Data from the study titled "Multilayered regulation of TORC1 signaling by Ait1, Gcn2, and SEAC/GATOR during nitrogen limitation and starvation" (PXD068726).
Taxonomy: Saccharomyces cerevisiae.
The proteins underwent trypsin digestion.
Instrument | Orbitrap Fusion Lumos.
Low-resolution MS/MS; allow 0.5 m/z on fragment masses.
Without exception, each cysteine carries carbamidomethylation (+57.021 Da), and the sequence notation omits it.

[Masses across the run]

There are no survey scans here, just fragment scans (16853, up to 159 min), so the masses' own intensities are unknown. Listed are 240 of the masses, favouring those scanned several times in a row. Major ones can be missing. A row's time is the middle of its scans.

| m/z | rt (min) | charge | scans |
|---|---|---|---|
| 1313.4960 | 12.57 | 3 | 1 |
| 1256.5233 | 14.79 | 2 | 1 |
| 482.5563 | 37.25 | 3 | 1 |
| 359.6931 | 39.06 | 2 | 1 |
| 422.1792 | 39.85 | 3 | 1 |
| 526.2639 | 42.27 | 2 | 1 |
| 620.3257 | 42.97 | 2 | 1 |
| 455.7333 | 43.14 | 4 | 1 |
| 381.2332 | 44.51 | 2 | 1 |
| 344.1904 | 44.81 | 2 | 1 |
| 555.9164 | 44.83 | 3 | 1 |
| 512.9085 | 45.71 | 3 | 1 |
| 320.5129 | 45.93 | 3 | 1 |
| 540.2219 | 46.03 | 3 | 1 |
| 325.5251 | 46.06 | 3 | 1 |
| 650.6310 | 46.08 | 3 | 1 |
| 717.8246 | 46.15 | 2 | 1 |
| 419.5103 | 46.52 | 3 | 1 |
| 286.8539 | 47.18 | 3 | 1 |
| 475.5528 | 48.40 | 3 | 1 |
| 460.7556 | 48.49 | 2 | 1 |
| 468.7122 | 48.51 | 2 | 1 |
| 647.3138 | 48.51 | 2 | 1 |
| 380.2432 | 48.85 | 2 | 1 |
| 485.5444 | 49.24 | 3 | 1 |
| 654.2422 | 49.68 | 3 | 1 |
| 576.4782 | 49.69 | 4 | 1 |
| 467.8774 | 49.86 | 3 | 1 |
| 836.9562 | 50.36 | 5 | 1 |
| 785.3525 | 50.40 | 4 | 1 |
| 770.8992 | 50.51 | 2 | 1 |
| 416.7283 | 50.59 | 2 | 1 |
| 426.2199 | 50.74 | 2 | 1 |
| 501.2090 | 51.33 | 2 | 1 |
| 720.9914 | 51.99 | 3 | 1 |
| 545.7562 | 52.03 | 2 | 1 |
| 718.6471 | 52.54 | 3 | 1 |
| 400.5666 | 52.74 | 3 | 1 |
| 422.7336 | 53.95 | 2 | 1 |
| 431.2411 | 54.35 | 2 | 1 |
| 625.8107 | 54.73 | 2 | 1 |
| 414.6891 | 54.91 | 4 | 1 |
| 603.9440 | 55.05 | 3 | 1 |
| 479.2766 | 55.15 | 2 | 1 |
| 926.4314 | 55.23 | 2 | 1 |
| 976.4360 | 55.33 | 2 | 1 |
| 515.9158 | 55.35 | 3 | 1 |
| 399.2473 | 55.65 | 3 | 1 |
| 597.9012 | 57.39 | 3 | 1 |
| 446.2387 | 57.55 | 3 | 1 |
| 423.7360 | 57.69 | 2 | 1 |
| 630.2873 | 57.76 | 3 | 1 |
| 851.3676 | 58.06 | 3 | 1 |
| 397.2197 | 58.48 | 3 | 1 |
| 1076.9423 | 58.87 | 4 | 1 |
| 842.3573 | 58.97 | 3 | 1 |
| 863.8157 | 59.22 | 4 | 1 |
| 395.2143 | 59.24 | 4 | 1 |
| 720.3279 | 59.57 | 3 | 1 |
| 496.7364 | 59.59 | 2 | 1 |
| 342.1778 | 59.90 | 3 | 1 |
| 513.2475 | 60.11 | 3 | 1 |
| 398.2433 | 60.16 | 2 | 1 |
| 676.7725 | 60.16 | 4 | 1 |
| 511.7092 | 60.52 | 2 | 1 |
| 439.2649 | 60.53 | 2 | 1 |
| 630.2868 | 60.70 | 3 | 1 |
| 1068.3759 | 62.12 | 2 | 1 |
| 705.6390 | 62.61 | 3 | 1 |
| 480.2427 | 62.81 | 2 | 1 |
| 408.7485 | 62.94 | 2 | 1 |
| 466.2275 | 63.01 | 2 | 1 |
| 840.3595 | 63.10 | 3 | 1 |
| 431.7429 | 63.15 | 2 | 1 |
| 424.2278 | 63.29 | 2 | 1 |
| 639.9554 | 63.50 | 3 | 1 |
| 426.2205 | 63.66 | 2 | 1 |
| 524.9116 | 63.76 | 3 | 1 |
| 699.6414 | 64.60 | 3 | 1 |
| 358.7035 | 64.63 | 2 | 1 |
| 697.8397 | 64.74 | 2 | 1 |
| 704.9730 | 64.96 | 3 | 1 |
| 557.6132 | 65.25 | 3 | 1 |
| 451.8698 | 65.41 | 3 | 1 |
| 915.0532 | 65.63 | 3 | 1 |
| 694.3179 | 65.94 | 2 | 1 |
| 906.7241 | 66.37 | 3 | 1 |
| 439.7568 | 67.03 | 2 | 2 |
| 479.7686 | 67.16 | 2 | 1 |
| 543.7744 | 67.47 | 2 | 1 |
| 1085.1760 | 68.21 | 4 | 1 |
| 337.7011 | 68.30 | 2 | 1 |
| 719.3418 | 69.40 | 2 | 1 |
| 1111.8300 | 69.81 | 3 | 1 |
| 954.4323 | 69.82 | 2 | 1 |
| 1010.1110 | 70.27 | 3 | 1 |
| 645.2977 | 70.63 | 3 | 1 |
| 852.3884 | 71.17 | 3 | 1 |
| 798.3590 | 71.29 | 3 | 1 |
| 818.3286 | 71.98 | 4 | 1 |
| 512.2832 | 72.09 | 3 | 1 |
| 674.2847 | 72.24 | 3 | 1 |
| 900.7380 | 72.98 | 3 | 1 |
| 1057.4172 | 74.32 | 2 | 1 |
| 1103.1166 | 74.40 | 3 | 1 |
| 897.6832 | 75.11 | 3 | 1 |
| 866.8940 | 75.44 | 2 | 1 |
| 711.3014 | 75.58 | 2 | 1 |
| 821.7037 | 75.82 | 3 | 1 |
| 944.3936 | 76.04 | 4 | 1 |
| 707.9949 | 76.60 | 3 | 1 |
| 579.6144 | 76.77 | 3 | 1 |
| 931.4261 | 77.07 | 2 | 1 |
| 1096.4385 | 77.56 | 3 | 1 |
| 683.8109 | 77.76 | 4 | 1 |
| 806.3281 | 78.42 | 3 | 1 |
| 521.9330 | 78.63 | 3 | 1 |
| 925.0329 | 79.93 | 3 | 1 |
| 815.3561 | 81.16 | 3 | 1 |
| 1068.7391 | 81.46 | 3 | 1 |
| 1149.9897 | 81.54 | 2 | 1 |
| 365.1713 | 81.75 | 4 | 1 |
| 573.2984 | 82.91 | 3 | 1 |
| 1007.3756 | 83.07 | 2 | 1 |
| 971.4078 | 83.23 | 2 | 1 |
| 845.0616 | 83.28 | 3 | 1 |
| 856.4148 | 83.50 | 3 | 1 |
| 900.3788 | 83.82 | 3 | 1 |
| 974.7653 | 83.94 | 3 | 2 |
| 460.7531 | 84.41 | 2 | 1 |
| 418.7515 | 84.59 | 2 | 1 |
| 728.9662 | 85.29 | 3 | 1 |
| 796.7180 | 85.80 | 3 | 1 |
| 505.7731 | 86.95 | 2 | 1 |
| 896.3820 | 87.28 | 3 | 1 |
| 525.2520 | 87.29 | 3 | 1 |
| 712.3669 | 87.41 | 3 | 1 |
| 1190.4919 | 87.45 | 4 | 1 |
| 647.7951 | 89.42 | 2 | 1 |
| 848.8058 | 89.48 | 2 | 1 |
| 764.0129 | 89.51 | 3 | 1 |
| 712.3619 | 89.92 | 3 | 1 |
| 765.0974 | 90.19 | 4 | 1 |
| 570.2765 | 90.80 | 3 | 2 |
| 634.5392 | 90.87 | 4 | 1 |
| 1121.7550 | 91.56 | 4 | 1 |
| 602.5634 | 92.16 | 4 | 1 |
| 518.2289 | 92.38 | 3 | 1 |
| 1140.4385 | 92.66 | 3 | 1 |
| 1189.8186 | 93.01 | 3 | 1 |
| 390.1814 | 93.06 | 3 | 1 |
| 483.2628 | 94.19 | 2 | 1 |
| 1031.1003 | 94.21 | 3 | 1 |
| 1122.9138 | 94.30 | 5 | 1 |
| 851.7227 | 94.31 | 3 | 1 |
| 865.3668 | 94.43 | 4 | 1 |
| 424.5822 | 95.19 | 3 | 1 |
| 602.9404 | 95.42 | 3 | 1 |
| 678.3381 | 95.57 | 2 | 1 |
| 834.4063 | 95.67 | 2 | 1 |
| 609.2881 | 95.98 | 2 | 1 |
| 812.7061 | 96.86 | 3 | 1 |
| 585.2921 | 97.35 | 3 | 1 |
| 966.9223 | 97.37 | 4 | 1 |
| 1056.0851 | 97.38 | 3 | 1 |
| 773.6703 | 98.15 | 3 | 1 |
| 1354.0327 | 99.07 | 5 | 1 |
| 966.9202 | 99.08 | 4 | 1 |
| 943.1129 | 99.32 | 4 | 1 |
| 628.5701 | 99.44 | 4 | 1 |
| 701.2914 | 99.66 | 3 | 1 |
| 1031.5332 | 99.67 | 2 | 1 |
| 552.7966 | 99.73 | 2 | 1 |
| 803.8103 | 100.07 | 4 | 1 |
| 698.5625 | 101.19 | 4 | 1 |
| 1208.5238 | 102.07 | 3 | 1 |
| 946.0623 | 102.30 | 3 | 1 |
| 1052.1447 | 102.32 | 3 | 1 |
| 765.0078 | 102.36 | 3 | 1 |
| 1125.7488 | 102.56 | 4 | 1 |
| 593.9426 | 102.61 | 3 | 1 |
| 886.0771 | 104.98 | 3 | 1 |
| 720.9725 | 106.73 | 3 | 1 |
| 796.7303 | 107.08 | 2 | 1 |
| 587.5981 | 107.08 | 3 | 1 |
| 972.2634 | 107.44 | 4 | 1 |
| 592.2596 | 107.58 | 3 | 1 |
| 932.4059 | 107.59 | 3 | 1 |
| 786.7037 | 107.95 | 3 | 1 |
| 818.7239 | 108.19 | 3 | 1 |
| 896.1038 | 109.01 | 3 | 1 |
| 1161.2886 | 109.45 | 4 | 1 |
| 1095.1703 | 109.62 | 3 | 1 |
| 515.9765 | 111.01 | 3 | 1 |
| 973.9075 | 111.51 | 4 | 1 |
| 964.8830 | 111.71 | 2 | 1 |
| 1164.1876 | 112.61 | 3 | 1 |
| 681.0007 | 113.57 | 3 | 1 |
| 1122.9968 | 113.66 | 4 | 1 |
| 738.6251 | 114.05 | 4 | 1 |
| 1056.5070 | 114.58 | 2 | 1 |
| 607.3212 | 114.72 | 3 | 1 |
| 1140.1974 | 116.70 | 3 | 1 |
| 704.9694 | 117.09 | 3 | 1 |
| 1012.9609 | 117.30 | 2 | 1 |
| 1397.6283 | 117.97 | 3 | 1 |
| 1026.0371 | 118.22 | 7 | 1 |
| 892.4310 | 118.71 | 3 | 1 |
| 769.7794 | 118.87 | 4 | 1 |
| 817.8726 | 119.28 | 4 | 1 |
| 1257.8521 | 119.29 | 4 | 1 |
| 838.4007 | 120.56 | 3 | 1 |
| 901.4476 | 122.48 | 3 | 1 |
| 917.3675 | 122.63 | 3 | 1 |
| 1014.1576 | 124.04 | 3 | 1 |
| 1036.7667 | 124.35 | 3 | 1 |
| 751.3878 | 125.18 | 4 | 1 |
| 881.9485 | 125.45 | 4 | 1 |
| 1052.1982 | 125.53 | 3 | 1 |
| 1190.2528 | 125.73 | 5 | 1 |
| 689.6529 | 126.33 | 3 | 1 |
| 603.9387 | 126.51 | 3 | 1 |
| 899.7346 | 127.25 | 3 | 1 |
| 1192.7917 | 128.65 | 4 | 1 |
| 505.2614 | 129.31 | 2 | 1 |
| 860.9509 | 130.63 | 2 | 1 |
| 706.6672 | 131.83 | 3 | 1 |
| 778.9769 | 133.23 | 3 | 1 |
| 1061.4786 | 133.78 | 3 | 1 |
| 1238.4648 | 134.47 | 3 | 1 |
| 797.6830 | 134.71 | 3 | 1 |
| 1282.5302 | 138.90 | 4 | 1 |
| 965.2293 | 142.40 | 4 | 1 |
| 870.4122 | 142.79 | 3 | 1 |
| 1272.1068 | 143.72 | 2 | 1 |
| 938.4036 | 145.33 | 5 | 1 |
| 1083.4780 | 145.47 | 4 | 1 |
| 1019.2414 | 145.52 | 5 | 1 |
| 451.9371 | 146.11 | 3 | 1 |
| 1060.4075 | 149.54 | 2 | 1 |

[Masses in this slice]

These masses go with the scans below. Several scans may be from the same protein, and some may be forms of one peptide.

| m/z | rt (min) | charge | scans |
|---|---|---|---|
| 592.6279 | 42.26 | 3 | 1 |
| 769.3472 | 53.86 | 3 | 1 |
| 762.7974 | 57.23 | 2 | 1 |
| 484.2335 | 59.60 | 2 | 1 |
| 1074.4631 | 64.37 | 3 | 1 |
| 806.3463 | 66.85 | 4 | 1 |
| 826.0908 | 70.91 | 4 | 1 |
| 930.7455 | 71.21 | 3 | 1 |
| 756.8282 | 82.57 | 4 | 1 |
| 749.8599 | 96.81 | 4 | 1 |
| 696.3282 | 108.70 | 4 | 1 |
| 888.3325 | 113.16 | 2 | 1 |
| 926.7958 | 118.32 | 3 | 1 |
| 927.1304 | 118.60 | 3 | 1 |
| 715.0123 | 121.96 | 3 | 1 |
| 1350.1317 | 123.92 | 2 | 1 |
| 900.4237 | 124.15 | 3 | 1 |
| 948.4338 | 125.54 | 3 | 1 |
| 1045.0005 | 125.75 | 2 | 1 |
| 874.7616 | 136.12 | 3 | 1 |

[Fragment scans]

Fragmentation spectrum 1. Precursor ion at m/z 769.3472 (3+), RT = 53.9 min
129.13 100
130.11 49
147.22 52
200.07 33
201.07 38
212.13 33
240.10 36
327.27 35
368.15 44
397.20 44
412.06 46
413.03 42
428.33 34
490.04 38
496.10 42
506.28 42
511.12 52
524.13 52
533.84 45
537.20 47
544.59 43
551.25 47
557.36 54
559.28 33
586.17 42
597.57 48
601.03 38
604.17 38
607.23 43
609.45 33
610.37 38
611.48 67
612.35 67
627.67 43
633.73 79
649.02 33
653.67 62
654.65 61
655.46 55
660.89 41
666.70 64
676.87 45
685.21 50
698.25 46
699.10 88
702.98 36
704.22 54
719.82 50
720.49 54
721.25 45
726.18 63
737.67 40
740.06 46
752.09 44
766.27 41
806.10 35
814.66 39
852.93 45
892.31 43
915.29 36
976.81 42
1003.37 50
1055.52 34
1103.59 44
Peaks accounted for: y1+ (147.22); y10++ (586.17); a3+ (397.20)
ID: EQS[Phospho]NNLNKQDGENTLQHEK, probability 0.80; alternatively EQSNNLNKQDGENT[Phospho]LQHEK, probability 0.05
Localization is not certain.

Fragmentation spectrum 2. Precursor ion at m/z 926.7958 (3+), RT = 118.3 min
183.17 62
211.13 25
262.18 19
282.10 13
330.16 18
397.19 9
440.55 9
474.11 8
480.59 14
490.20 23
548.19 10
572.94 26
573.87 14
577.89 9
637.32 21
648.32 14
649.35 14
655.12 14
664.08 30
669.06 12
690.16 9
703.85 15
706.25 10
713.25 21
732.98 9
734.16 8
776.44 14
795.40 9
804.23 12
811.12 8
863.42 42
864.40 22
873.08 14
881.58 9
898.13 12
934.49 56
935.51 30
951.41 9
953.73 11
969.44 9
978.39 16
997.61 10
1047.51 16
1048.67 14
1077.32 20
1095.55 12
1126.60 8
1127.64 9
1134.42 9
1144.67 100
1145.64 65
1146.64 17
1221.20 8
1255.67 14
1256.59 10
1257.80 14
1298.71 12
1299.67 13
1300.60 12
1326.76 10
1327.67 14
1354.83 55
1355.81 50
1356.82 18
Peaks accounted for: y2+ (262.18); y6+ (648.32); y7+ (776.44); y8+ (863.42); y9+ (934.49); y10+ (1047.51); y11+ (1144.67); y11++ (572.94); y12+ (1257.80); y13+ (1354.83); b3++ (211.13); b9+ (1095.55); b9++ (548.19); y11-H2O+ (1126.60); y11-NH3+ (1127.64); b5-H3PO4+ (637.32); b6-H2O+ (804.23); b8-H2O+ (978.39); b12-H3PO4+ (1255.67); b13-H3PO4++ (664.08); b13-H2O++ (703.85); b13++ or y14++ (713.25); y8+ isotope (864.40); y10+ isotope (1048.67); y11+ isotope (1145.64); b12-H3PO4+ isotope (1256.59); y13+ isotope (1355.81)
ID: RTYS[Phospho]FSSSVSGNAPLPLASQSSLVSR, probability 0.45; alternatively RTYSFS[Phospho]SSVSGNAPLPLASQSSLVSR, probability 0.25; alternatively RT[Phospho]YSFSSSVSGNAPLPLASQSSLVSR, probability 0.15; alternatively RTYSFSS[Phospho]SVSGNAPLPLASQSSLVSR, probability 0.10
Localization is not certain.

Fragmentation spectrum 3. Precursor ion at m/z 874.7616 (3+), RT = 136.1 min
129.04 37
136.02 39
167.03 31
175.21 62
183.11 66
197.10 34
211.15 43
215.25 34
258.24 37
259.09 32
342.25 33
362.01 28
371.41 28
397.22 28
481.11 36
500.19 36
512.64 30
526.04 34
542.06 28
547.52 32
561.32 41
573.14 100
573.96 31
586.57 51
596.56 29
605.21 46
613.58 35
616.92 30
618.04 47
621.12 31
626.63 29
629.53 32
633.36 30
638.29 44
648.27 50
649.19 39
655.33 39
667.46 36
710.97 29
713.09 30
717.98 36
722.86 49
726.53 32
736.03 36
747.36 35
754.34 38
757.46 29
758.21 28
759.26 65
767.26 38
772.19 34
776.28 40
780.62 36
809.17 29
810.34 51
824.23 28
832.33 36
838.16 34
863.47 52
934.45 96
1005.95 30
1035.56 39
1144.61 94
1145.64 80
Peaks accounted for: y1+ (175.21); y5+ (561.32); y6+ (648.27); y7+ (776.28); y8+ (863.47); y9+ (934.45); y11+ (1144.61); y12++ (629.53); y14++ (713.09); imm. Y (136.02); y11+ isotope (1145.64)
ID: TYS[Phospho]FSSSVSGNAPLPLASQSSLVSR, probability 0.20; alternatively T[Phospho]YSFSSSVSGNAPLPLASQSSLVSR, probability 0.20; alternatively TYSFS[Phospho]SSVSGNAPLPLASQSSLVSR, probability 0.15; alternatively TYSFSSS[Phospho]VSGNAPLPLASQSSLVSR, probability 0.10; alternatively none of these, probability 0.35
Localization is not certain.

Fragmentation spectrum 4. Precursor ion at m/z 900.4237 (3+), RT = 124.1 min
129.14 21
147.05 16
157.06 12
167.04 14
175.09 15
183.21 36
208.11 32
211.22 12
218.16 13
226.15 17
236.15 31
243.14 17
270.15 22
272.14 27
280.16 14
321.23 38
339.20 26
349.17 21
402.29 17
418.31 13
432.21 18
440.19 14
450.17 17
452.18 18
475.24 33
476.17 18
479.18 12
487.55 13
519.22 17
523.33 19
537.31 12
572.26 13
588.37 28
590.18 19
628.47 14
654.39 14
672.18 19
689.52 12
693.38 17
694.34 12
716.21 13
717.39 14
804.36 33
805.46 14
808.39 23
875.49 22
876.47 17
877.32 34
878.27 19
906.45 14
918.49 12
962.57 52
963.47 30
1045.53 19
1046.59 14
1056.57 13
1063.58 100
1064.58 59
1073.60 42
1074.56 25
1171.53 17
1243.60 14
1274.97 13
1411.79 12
Peaks accounted for: y2+ (218.16); y4+ (418.31); y5+ (475.24); y6+ (588.37); y7+ (717.39); y8+ (804.36); y9+ (875.49); y10+ (962.57); y11+ (1063.58); b2+ (175.09); b4+ (402.29); b6+ (693.38); b7+ (808.39); b10+ (1171.53); y1-H2O+ (129.14); y11-H2O+ (1045.53); y13-H2O++ (628.47); b2-H2O+ (157.06); b3-H2O+ (270.15); b8-H3PO4+ (877.32); b10-H3PO4+ (1073.60); y1+ or a2+ (147.05); y8+ isotope (805.46); b8-H3PO4+ isotope (878.27); y10+ isotope (963.47); y11+ isotope (1064.58); b10-H3PO4+ isotope (1074.56)
ID: SSLNKYDS[Phospho]PVSS[Phospho]PITSASELGSIAK picked at isotope +1, probability 0.90; alternatively SSLNKYDS[Phospho]PVS[Phospho]SPITSASELGSIAK picked at isotope +1, probability 0.05
Localization is not certain.

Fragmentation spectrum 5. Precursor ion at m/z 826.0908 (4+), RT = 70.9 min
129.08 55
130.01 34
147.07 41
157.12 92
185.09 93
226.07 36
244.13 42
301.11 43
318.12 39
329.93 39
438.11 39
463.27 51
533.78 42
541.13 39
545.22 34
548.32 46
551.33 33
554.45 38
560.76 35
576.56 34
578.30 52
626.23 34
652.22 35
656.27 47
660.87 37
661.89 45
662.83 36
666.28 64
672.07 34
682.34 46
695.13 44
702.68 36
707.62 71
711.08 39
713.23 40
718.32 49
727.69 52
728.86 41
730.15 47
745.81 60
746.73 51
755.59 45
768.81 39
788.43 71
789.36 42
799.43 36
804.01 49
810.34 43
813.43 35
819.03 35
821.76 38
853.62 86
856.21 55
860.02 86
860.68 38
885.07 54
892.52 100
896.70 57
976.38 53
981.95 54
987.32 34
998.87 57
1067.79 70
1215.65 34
Peaks accounted for: y1+ (147.07); y4+ (463.27); y5+ (578.30); y7+ (788.43); b2+ (185.09); y1-H2O+ (129.08); a2+ (157.12); p-H2O++++ (821.76); y7+ isotope (789.36)
ID: LADQT[Phospho]PHDDNSENCPNRSGGST[Phospho]PLDSQTK, probability 0.30; alternatively LADQT[Phospho]PHDDNSENCPNRS[Phospho]GGSTPLDSQTK, probability 0.25; alternatively LADQT[Phospho]PHDDNS[Phospho]ENCPNRSGGSTPLDSQTK, probability 0.20; alternatively LADQT[Phospho]PHDDNSENCPNRSGGS[Phospho]TPLDSQTK, probability 0.10; alternatively none of these, probability 0.15
Localization is not certain.

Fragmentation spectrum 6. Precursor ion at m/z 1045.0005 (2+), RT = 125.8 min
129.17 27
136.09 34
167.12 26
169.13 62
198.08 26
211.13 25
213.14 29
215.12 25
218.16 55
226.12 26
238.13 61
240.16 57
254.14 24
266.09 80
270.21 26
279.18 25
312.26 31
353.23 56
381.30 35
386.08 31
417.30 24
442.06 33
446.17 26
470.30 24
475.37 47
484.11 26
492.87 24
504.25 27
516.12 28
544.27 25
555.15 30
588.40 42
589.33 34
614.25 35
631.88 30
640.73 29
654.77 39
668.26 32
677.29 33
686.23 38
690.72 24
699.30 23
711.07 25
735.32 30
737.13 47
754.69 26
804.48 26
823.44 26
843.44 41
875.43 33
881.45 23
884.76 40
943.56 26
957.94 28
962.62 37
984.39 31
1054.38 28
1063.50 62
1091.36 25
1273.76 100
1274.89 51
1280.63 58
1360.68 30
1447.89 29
Peaks accounted for: y2+ (218.16); y5+ (475.37); y6+ (588.40); y8+ (804.48); y9+ (875.43); y10+ (962.62); y11+ (1063.50); y13+ (1273.76); y14+ (1360.68); y15+ (1447.89); b2+ (279.18); b3+ (446.17); y1-H2O+ (129.17); y7-H2O+ (699.30); b5-H3PO4+ (544.27); b6-H2O+ (711.07); a5+ (614.25); y13+ isotope (1274.89)
ID: YDS[Phospho]PVSSPITSASELGSIAK, probability 0.98

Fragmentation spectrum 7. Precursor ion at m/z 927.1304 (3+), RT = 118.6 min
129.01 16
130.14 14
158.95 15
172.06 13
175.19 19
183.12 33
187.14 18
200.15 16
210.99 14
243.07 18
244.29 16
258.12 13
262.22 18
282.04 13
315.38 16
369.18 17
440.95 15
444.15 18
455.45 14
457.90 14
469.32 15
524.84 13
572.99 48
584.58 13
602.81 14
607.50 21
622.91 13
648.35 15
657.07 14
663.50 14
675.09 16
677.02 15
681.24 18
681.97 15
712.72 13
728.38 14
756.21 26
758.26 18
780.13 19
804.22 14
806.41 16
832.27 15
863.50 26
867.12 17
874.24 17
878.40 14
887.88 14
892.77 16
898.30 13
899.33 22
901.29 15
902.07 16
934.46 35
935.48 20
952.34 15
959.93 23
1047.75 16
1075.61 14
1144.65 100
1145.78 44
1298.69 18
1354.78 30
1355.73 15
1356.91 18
Peaks accounted for: y1+ (175.19); y2+ (262.22); y6+ (648.35); y8+ (863.50); y9+ (934.46); y10+ (1047.75); y11+ (1144.65); y11++ (572.99); y13+ (1354.78); b2+ (258.12); b7++ (455.45); b17-H3PO4++ (874.24); b13++ or b14-H3PO4++ (712.72); y11+ isotope (1145.78); y13+ isotope (1355.73)
ID: RTYS[Phospho]FSSSVSGNAPLPLASQSSLVSR picked at isotope +1, probability 0.35; alternatively RTYSFS[Phospho]SSVSGNAPLPLASQSSLVSR picked at isotope +1, probability 0.20; alternatively RTYSFSS[Phospho]SVSGNAPLPLASQSSLVSR picked at isotope +1, probability 0.15; alternatively RTYSFSSS[Phospho]VSGNAPLPLASQSSLVSR picked at isotope +1, probability 0.10; alternatively none of these, probability 0.20
Localization is not certain.

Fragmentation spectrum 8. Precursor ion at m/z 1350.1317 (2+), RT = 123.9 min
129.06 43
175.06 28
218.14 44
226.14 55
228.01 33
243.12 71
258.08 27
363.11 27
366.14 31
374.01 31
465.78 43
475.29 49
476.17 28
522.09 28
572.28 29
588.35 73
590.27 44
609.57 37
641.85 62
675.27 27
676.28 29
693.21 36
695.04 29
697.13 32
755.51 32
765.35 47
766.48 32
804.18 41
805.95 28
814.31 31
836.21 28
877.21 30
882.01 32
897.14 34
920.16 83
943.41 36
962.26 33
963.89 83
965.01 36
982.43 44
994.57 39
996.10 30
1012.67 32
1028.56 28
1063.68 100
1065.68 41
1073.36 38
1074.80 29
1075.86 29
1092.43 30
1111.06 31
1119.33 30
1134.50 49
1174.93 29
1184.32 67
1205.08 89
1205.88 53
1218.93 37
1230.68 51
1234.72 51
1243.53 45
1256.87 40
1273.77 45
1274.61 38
Peaks accounted for: y2+ (218.14); y5+ (475.29); y6+ (588.35); y13+ (1273.77); b2+ (175.06); b6+ (693.21); y1-H2O+ (129.06); y18-H3PO4++ (897.14); b6-H2O+ (675.27); b6-NH3+ (676.28); y11+ or b20-H3PO4++ (1063.68); y13+ isotope (1274.61)
ID: SSLNKYDS[Phospho]PVSS[Phospho]PITSASELGSIAK picked at isotope +1, probability 0.45; alternatively SSLNKYDSPVS[Phospho]S[Phospho]PITSASELGSIAK picked at isotope +1, probability 0.25; alternatively SSLNKYDS[Phospho]PVS[Phospho]SPITSASELGSIAK picked at isotope +1, probability 0.15; alternatively S[Phospho]SLNKYDSPVSS[Phospho]PITSASELGSIAK picked at isotope +1, probability 0.05
Localization is not certain.

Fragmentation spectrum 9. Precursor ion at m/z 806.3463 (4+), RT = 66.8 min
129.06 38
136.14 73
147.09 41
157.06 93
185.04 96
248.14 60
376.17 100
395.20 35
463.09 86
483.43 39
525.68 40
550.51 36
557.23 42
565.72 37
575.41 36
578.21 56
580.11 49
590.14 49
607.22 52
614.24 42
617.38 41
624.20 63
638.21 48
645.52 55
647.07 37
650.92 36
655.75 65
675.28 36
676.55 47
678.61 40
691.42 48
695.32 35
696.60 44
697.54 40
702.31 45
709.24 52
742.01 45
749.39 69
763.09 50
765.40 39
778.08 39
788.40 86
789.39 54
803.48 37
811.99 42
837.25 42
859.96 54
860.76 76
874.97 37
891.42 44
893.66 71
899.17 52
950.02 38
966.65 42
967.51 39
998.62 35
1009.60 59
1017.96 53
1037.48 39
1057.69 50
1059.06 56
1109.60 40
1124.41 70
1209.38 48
Peaks accounted for: y1+ (147.09); y2+ (248.14); y3+ (376.17); y4+ (463.09); y5+ (578.21); y6+ (691.42); y7+ (788.40); y19++ (1017.96); b2+ (185.04); b12++ (702.31); y1-H2O+ (129.06); a2+ (157.06); y7+ isotope (789.39)
ID: LADQT[Phospho]PHDDNSENCPNRSGGSTPLDSQTK picked at isotope +1, probability 0.40; alternatively LADQTPHDDNS[Phospho]EN[Deamidated]CPNRSGGSTPLDSQTK, probability 0.15; alternatively LADQTPHDDN[Deamidated]S[Phospho]ENCPNRSGGSTPLDSQTK, probability 0.10; alternatively LADQTPHDDNS[Phospho]ENCPN[Deamidated]RSGGSTPLDSQTK, probability 0.10; alternatively none of these, probability 0.25

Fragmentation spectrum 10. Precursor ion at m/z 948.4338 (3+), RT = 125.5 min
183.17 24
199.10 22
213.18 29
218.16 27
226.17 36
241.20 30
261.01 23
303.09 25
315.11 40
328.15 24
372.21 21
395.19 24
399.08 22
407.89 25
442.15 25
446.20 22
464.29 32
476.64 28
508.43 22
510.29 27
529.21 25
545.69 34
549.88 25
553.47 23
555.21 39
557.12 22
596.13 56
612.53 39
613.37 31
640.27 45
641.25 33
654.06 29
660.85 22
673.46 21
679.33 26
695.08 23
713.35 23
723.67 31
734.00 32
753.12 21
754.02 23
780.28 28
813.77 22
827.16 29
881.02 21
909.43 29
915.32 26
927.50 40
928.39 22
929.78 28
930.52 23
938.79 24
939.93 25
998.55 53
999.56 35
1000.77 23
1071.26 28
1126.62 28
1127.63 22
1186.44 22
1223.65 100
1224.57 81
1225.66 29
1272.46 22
Peaks accounted for: y2+ (303.09); y4+ (553.47); y5+ (640.27); y7+ (927.50); y7++ (464.29); y8+ (998.55); y9+ (1126.62); y10+ (1223.65); y10++ (612.53); b6+ (713.35); y7-H2O+ (909.43); b2-H3PO4+ (241.20); b3-H3PO4+ (328.15); y7+ isotope (928.39); y8+ isotope (999.56); y9+ isotope (1127.63); y10+ isotope (1224.57)
ID: [Acetyl]-S[Phospho]ESSISSSKPS[Phospho]VELPQATWSHLQR, probability 0.25; alternatively [Acetyl]-S[Phospho]ESSIS[Phospho]SSKPSVELPQATWSHLQR, probability 0.10; alternatively [Acetyl]-S[Phospho]ESSISSS[Phospho]KPSVELPQATWSHLQR, probability 0.10; alternatively [Acetyl]-S[Phospho]ESSISS[Phospho]SKPSVELPQATWSHLQR, probability 0.05; alternatively none of these, probability 0.50
Localization is not certain.

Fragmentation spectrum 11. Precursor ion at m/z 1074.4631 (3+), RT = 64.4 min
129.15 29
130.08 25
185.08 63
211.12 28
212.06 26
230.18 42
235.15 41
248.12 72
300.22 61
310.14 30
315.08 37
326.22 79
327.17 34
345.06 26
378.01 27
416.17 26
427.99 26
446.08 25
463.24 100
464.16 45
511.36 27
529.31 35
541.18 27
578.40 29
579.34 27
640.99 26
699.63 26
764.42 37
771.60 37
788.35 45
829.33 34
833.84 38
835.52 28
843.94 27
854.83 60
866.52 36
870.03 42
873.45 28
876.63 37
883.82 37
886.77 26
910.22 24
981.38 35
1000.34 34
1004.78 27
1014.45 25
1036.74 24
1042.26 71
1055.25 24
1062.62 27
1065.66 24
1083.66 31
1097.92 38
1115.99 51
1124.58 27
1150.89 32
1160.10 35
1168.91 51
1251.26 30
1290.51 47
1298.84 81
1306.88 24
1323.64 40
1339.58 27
Peaks accounted for: y2+ (248.12); y4+ (463.24); y5+ (578.40); y7+ (788.35); y14++ (764.42); y18++ (1014.45); y23++ (1298.84); y28+++ (1036.74); b2+ (185.08); b3+ (300.22); b5+ (529.31); b12+ (1323.64); b19++ (1055.25); b20++ (1083.66); y1-H2O+ (129.15); y16-H3PO4++ (843.94); b22-H3PO4++ (1168.91); p-H3PO4+++ (1042.26)
ID: LADQTPHDDNSENCPNRSGGST[Phospho]PLDSQTK, probability 0.75; alternatively LADQTPHDDNSENCPNRSGGS[Phospho]TPLDSQTK, probability 0.20; alternatively LADQTPHDDNSENCPNRS[Phospho]GGSTPLDSQTK, probability 0.05
Localization is not certain.

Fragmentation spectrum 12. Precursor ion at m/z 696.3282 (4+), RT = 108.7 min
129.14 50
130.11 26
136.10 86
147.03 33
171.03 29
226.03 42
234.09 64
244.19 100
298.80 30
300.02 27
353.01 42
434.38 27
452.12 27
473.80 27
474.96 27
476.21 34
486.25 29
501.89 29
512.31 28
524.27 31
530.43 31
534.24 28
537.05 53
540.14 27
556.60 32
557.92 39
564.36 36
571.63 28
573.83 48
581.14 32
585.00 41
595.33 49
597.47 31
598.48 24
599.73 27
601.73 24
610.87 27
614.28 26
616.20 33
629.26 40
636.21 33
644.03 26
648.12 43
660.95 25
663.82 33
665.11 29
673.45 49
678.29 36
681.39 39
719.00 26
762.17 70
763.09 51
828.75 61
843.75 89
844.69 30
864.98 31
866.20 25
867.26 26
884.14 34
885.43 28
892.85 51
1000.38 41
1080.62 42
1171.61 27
Peaks accounted for: y1+ (147.03); y2+ (244.19); y4+ (486.25); y7+ (828.75); y9+ (1080.62); y13++ (762.17); y14++ (843.75); y15++ (892.85); b5+ (581.14); y1-H2O+ (129.14); b8-NH3+ (867.26); imm. Y (136.10)
ID: NDS[Phospho]PSDTSIVYETVIHDNDLNKPK picked at isotope +1, probability 0.85; alternatively NDSPS[Phospho]DTSIVYETVIHDNDLNKPK picked at isotope +1, probability 0.05; alternatively NDSPSDT[Phospho]SIVYETVIHDNDLNKPK picked at isotope +1, probability 0.05
Localization is not certain.

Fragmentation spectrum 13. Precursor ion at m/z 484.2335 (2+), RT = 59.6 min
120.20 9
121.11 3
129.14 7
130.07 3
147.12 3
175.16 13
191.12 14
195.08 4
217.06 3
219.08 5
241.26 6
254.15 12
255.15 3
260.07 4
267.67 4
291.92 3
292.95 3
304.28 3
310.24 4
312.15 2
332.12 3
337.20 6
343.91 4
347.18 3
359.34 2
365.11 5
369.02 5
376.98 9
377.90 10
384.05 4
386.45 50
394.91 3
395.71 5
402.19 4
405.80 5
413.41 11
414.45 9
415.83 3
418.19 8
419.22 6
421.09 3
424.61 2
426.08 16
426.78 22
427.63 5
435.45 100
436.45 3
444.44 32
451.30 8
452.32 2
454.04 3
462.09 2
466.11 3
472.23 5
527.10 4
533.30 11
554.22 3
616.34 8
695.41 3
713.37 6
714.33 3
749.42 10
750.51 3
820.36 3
Peaks accounted for: y1+ (175.16); y3+ (419.22); y4+ (533.30); b2+ (254.15); y2-H2O+ (304.28); y3-NH3+ (402.19); y5-H3PO4+ (616.34); y6-H3PO4+ (713.37); b3-H3PO4+ (337.20); b3-NH3+ (418.19); b4-H3PO4+ (451.30); b6-H3PO4+ (695.41); a1+ (129.14); p-H3PO4++ (435.45); imm. F (120.20); b4-H3PO4+ isotope (452.32)
ID: RPT[Phospho]NPFR, probability 0.99

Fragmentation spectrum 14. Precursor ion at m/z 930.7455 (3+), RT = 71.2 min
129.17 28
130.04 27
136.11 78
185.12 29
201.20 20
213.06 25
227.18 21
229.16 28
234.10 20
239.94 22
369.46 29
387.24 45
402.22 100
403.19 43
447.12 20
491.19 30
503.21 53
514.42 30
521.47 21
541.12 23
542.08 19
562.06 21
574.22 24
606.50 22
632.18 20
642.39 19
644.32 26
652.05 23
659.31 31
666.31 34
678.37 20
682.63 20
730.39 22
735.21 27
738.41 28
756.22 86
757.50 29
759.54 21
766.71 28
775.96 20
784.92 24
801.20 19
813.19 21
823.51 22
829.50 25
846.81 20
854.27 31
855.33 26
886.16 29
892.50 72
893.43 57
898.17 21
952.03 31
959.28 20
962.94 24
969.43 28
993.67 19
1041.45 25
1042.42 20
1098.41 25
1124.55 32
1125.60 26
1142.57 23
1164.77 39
Peaks accounted for: y2+ (234.10); y4+ (402.22); y5+ (503.21); y6+ (666.31); y8+ (892.50); y15++ (775.96); b7+ (854.27); b14++ (756.22); b4-H3PO4++ (213.06); b10-H3PO4+ (1041.45); b10-H3PO4++ (521.47); b11-H3PO4+ (1142.57); a1+ or y1-H2O+ (129.17); p-H3PO4+++ (898.17); imm. Y (136.11); b10-H3PO4+ isotope (1042.42)
ID: RKAS[Phospho]SEDPMGTPSSN[Deamidated]GNTPEYTPASK, probability 0.70; alternatively RKAS[Phospho]SEDPMGTPSSNGN[Deamidated]TPEYTPASK, probability 0.10; alternatively none of these, probability 0.20

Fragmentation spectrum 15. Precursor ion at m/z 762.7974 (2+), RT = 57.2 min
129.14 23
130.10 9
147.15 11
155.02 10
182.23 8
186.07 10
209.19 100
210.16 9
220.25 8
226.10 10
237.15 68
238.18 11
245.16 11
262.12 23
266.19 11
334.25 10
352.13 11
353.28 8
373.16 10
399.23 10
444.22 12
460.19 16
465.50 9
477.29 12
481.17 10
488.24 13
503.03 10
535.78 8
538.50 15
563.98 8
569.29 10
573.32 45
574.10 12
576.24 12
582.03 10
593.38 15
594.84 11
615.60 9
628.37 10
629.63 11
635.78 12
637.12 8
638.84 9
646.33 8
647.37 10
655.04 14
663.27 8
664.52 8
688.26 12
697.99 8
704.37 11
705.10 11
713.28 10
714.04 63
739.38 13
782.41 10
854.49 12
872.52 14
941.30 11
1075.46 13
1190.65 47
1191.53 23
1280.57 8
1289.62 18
Peaks accounted for: y1+ (147.15); y2+ (262.12); b2+ (237.15); b3+ (352.13); b4+ (481.17); b6+ (739.38); b7+ (854.49); y1-H2O+ (129.14); y2-NH3+ (245.16); y3-H2O+ (373.16); y4-H3PO4+ (460.19); y5-H3PO4+ (573.32); y6-H3PO4+ (688.26); y9-H3PO4+ (1075.46); y9-H3PO4++ (538.50); y10-H3PO4+ (1190.65); y11-H3PO4+ (1289.62); b2-NH3+ (220.25); b3-H2O+ (334.25); b11-H3PO4+ (1280.57); a2+ (209.19); p-H3PO4++ (714.04); y10-H3PO4+ isotope (1191.53)
ID: HVDEEEDLS[Phospho]EDK, probability 0.99

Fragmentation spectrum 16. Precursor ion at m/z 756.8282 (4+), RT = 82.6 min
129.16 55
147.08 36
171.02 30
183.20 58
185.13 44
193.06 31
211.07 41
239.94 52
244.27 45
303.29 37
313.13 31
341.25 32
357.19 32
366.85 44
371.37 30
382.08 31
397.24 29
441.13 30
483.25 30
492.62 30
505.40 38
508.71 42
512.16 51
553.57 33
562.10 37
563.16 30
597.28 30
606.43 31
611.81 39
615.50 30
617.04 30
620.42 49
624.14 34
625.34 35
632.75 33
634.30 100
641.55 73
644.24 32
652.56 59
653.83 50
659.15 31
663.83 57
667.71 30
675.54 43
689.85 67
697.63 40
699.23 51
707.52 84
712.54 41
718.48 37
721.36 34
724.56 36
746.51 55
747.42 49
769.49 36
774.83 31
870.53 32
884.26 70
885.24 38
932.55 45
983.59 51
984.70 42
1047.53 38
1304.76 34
Peaks accounted for: y1+ (147.08); y2+ (303.29); y6+ (746.51); y8+ (932.55); y9+ (1047.53); y11++ (617.04); b3+ (397.24); b4+ (512.16); b6+ (769.49); b7+ (884.26); b10++ (634.30); y1-H2O+ (129.16); b7+ isotope (885.24)
ID: HMQDEQDSS[Phospho]ENEPIANADSVTNIDRK picked at isotope +1, probability 0.50; alternatively HMQDEQDS[Phospho]SENEPIANADSVTNIDRK picked at isotope +1, probability 0.35; alternatively HMQDEQDSS[Phospho]ENEPIAN[Deamidated]ADSVTNIDRK, probability 0.05; alternatively HMQDEQDSS[Phospho]EN[Deamidated]EPIANADSVTNIDRK, probability 0.05

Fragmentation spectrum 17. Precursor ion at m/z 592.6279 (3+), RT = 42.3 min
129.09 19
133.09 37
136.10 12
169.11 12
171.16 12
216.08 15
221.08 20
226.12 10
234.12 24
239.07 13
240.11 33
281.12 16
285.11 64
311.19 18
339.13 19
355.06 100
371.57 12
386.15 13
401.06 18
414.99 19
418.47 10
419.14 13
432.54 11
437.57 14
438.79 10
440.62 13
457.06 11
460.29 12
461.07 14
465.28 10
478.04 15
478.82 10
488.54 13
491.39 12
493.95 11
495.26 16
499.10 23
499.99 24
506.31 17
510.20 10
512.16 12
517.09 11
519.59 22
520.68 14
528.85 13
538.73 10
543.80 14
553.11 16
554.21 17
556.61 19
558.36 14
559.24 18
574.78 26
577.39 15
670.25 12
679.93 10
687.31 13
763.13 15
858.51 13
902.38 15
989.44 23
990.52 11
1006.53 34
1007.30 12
Peaks accounted for: y1+ (133.09); y2+ (234.12); y5+ (491.39); b6+ (687.31); b8+ (902.38); b9+ (989.44); y2-H2O+ (216.08); b5+ or b10++ (559.24); b9+ isotope (990.52)
ID: ASREDQTNSKPAAVSTN, probability 0.90

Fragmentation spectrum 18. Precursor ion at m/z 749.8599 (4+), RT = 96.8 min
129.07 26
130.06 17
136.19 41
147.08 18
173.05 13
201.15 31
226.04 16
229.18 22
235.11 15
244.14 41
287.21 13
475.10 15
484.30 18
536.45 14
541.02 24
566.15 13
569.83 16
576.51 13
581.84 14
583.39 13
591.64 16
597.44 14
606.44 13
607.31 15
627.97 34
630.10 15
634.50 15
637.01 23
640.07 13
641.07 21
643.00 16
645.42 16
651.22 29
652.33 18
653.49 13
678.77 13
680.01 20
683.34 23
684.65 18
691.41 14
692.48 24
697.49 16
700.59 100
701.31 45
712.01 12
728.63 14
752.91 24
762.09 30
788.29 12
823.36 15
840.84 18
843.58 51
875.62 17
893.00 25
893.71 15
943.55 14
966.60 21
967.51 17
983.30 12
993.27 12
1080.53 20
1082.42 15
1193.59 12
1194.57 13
Peaks accounted for: y1+ (147.08); y2+ (244.14); y8+ (943.55); y9+ (1080.53); y9++ (541.02); y10+ (1193.59); y10++ (597.44); y13++ (762.09); y14++ (843.58); y15++ (893.00); y17++ (993.27); y1-H2O+ (129.07); b10-NH3+ (1082.42); y12++ or y6-NH3+ (697.49); imm. Y (136.19)
ID: S[Phospho]KNDSPSDTSIVYETVIHDNDLNKPK, probability 0.45; alternatively SKNDS[Phospho]PSDTSIVYETVIHDNDLNKPK, probability 0.35; alternatively SKNDSPS[Phospho]DTSIVYETVIHDNDLNKPK, probability 0.05; alternatively none of these, probability 0.15
Localization is not certain.

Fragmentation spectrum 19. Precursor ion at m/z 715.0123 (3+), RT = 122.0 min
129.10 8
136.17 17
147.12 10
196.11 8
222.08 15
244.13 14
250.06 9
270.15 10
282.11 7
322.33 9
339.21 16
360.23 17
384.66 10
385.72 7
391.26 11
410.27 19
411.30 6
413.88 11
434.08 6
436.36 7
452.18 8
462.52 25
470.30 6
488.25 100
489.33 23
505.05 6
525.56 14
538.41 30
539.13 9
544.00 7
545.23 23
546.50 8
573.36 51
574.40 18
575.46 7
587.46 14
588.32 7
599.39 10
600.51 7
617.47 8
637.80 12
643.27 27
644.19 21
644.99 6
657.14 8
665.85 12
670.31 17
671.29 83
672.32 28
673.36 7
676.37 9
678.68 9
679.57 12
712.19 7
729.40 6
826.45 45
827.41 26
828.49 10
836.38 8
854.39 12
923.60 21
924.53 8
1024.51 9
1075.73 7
Peaks accounted for: y1+ (147.12); y3+ (391.26); y3++ (196.11); y4+ (488.25); y6+ (729.40); y7+ (826.45); y7++ (413.88); y8+ (923.60); y8++ (462.52); b2+ (270.15); b5+ (671.29); y4-H2O+ (470.30); y5-NH3+ (599.39); y10-H2O++ (587.46); b3-H3PO4+ (339.21); b4-H3PO4+ (410.27); b5-H3PO4+ (573.36); b6-H3PO4+ (670.31); a5+ (643.27); b6++ or b7-H3PO4++ (384.66); b8-H3PO4+ or y15++ (854.39); imm. Y (136.17); b4-H3PO4+ isotope (411.30); y4+ isotope (489.33); b5-H3PO4+ isotope (574.40); b5+ isotope (672.32); y7+ isotope (827.41); y8+ isotope (924.53)
ID: RLS[Phospho]AYPPSTS[Phospho]PPLQPPFK, probability 0.60; alternatively RLS[Phospho]AYPPS[Phospho]TSPPLQPPFK, probability 0.20; alternatively RLS[Phospho]AYPPST[Phospho]SPPLQPPFK, probability 0.15
Localization is not certain.

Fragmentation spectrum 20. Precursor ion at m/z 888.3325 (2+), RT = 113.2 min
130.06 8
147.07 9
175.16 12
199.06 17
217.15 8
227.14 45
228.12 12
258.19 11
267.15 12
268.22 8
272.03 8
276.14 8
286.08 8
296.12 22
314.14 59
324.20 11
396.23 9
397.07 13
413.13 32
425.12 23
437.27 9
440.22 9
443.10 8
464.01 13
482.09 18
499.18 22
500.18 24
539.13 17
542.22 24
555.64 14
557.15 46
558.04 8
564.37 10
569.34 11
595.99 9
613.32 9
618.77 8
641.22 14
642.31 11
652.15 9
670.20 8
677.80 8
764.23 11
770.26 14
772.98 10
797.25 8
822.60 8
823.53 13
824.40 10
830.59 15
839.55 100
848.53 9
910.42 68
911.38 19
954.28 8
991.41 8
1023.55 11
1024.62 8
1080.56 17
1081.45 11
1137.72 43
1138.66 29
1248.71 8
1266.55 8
Peaks accounted for: y1+ (147.07); y2+ (276.14); y3+ (413.13); y4+ (542.22); y5+ (641.22); y6+ (770.26); y1-NH3+ (130.06); y8-H3PO4+ (910.42); y10-H3PO4+ (1080.56); y11-H3PO4++ (569.34); y12-H3PO4+ (1266.55); b2-H3PO4+ (227.14); b3-H3PO4+ (314.14); b4-H3PO4+ (443.10); b5-H3PO4+ (500.18); b6-H3PO4+ (557.15); b7-H3PO4+ (670.20); p-H3PO4++ (839.55); b6-H3PO4+ isotope (558.04); y8-H3PO4+ isotope (911.38); y10-H3PO4+ isotope (1081.45)
ID: [Acetyl]-S[Phospho]DSEGGLAS[Phospho]EVEHEK, probability 0.70; alternatively [Acetyl]-SDS[Phospho]EGGLAS[Phospho]EVEHEK, probability 0.25
Localization is not certain.

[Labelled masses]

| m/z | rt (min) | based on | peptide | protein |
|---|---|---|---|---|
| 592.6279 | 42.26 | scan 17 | ASREDQTNSKPAAVSTN | PET10 |
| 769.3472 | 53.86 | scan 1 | EQS[Phospho]NNLNKQDGENTLQHEK (site uncertain) | NUP145 |
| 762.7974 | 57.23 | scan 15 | HVDEEEDLS[Phospho]EDK | NPL6 |
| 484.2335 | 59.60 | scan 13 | RPT[Phospho]NPFR | BNI5 |
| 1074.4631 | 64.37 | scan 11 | LADQTPHDDNSENCPNRSGGST[Phospho]PLDSQTK (site uncertain) | BNI5 |
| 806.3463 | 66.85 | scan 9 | LADQT[Phospho]PHDDNSENCPNRSGGSTPLDSQTK picked at isotope +1 (only a guess) | BNI5, if the peptide is right |
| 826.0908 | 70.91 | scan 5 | LADQT[Phospho]PHDDNSENCPNRSGGST[Phospho]PLDSQTK (site uncertain) | BNI5 |
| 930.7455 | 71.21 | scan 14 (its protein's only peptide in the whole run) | RKAS[Phospho]SEDPMGTPSSN[Deamidated]GNTPEYTPASK (uncertain) | MSO1, if the peptide is right (rests on one peptide) |
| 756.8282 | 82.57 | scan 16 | HMQDEQDSS[Phospho]ENEPIANADSVTNIDRK picked at isotope +1 (modification uncertain) | NUP145 |
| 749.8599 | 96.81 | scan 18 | S[Phospho]KNDSPSDTSIVYETVIHDNDLNKPK (site uncertain) | NPL6 |
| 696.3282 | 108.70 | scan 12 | NDS[Phospho]PSDTSIVYETVIHDNDLNKPK picked at isotope +1 (site uncertain) | NPL6 |
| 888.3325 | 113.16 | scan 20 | [Acetyl]-S[Phospho]DSEGGLAS[Phospho]EVEHEK (site uncertain) | NPL6 |
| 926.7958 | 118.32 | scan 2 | RTYS[Phospho]FSSSVSGNAPLPLASQSSLVSR (site uncertain) | NUP145 |
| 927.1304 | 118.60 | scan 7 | RTYS[Phospho]FSSSVSGNAPLPLASQSSLVSR picked at isotope +1 (only a guess) | NUP145, if the peptide is right |
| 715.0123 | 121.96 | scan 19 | RLS[Phospho]AYPPSTS[Phospho]PPLQPPFK (site uncertain) | YAK1 |
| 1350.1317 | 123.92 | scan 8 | SSLNKYDS[Phospho]PVSS[Phospho]PITSASELGSIAK picked at isotope +1 (site uncertain) | BNI5 |
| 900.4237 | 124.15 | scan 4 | SSLNKYDS[Phospho]PVSS[Phospho]PITSASELGSIAK picked at isotope +1 (site uncertain) | BNI5 |
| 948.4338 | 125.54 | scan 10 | [Acetyl]-S[Phospho]ESSISSSKPS[Phospho]VELPQATWSHLQR (only a guess) | PET10, if the peptide is right |
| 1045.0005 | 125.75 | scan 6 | YDS[Phospho]PVSSPITSASELGSIAK | BNI5 |
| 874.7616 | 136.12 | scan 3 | TYS[Phospho]FSSSVSGNAPLPLASQSSLVSR (only a guess) | NUP145, if the peptide is right |

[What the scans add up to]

- Scans 1, 2 and 16: 3 peptides of Nucleoporin NUP145 (NUP145, P49687). These scans cover residues 270-295, 396-421 and 437-455 of its 1317 residues. Scans 3 and 7 may belong here too.
- Scans 4, 5, 6, 8, 11 and 13: 4 peptides of Bud neck protein 5 (BNI5, P53890). These scans cover residues 253-281, 316-322 and 339-363 of its 448 residues. Scan 9 may belong here too.
- Scans 12, 15, 18 and 20: 4 peptides of Chromatin structure-remodeling complex subunit RSC7 (NPL6, P32832). These scans cover residues 2-16, 78-89 and 374-399 of its 435 residues.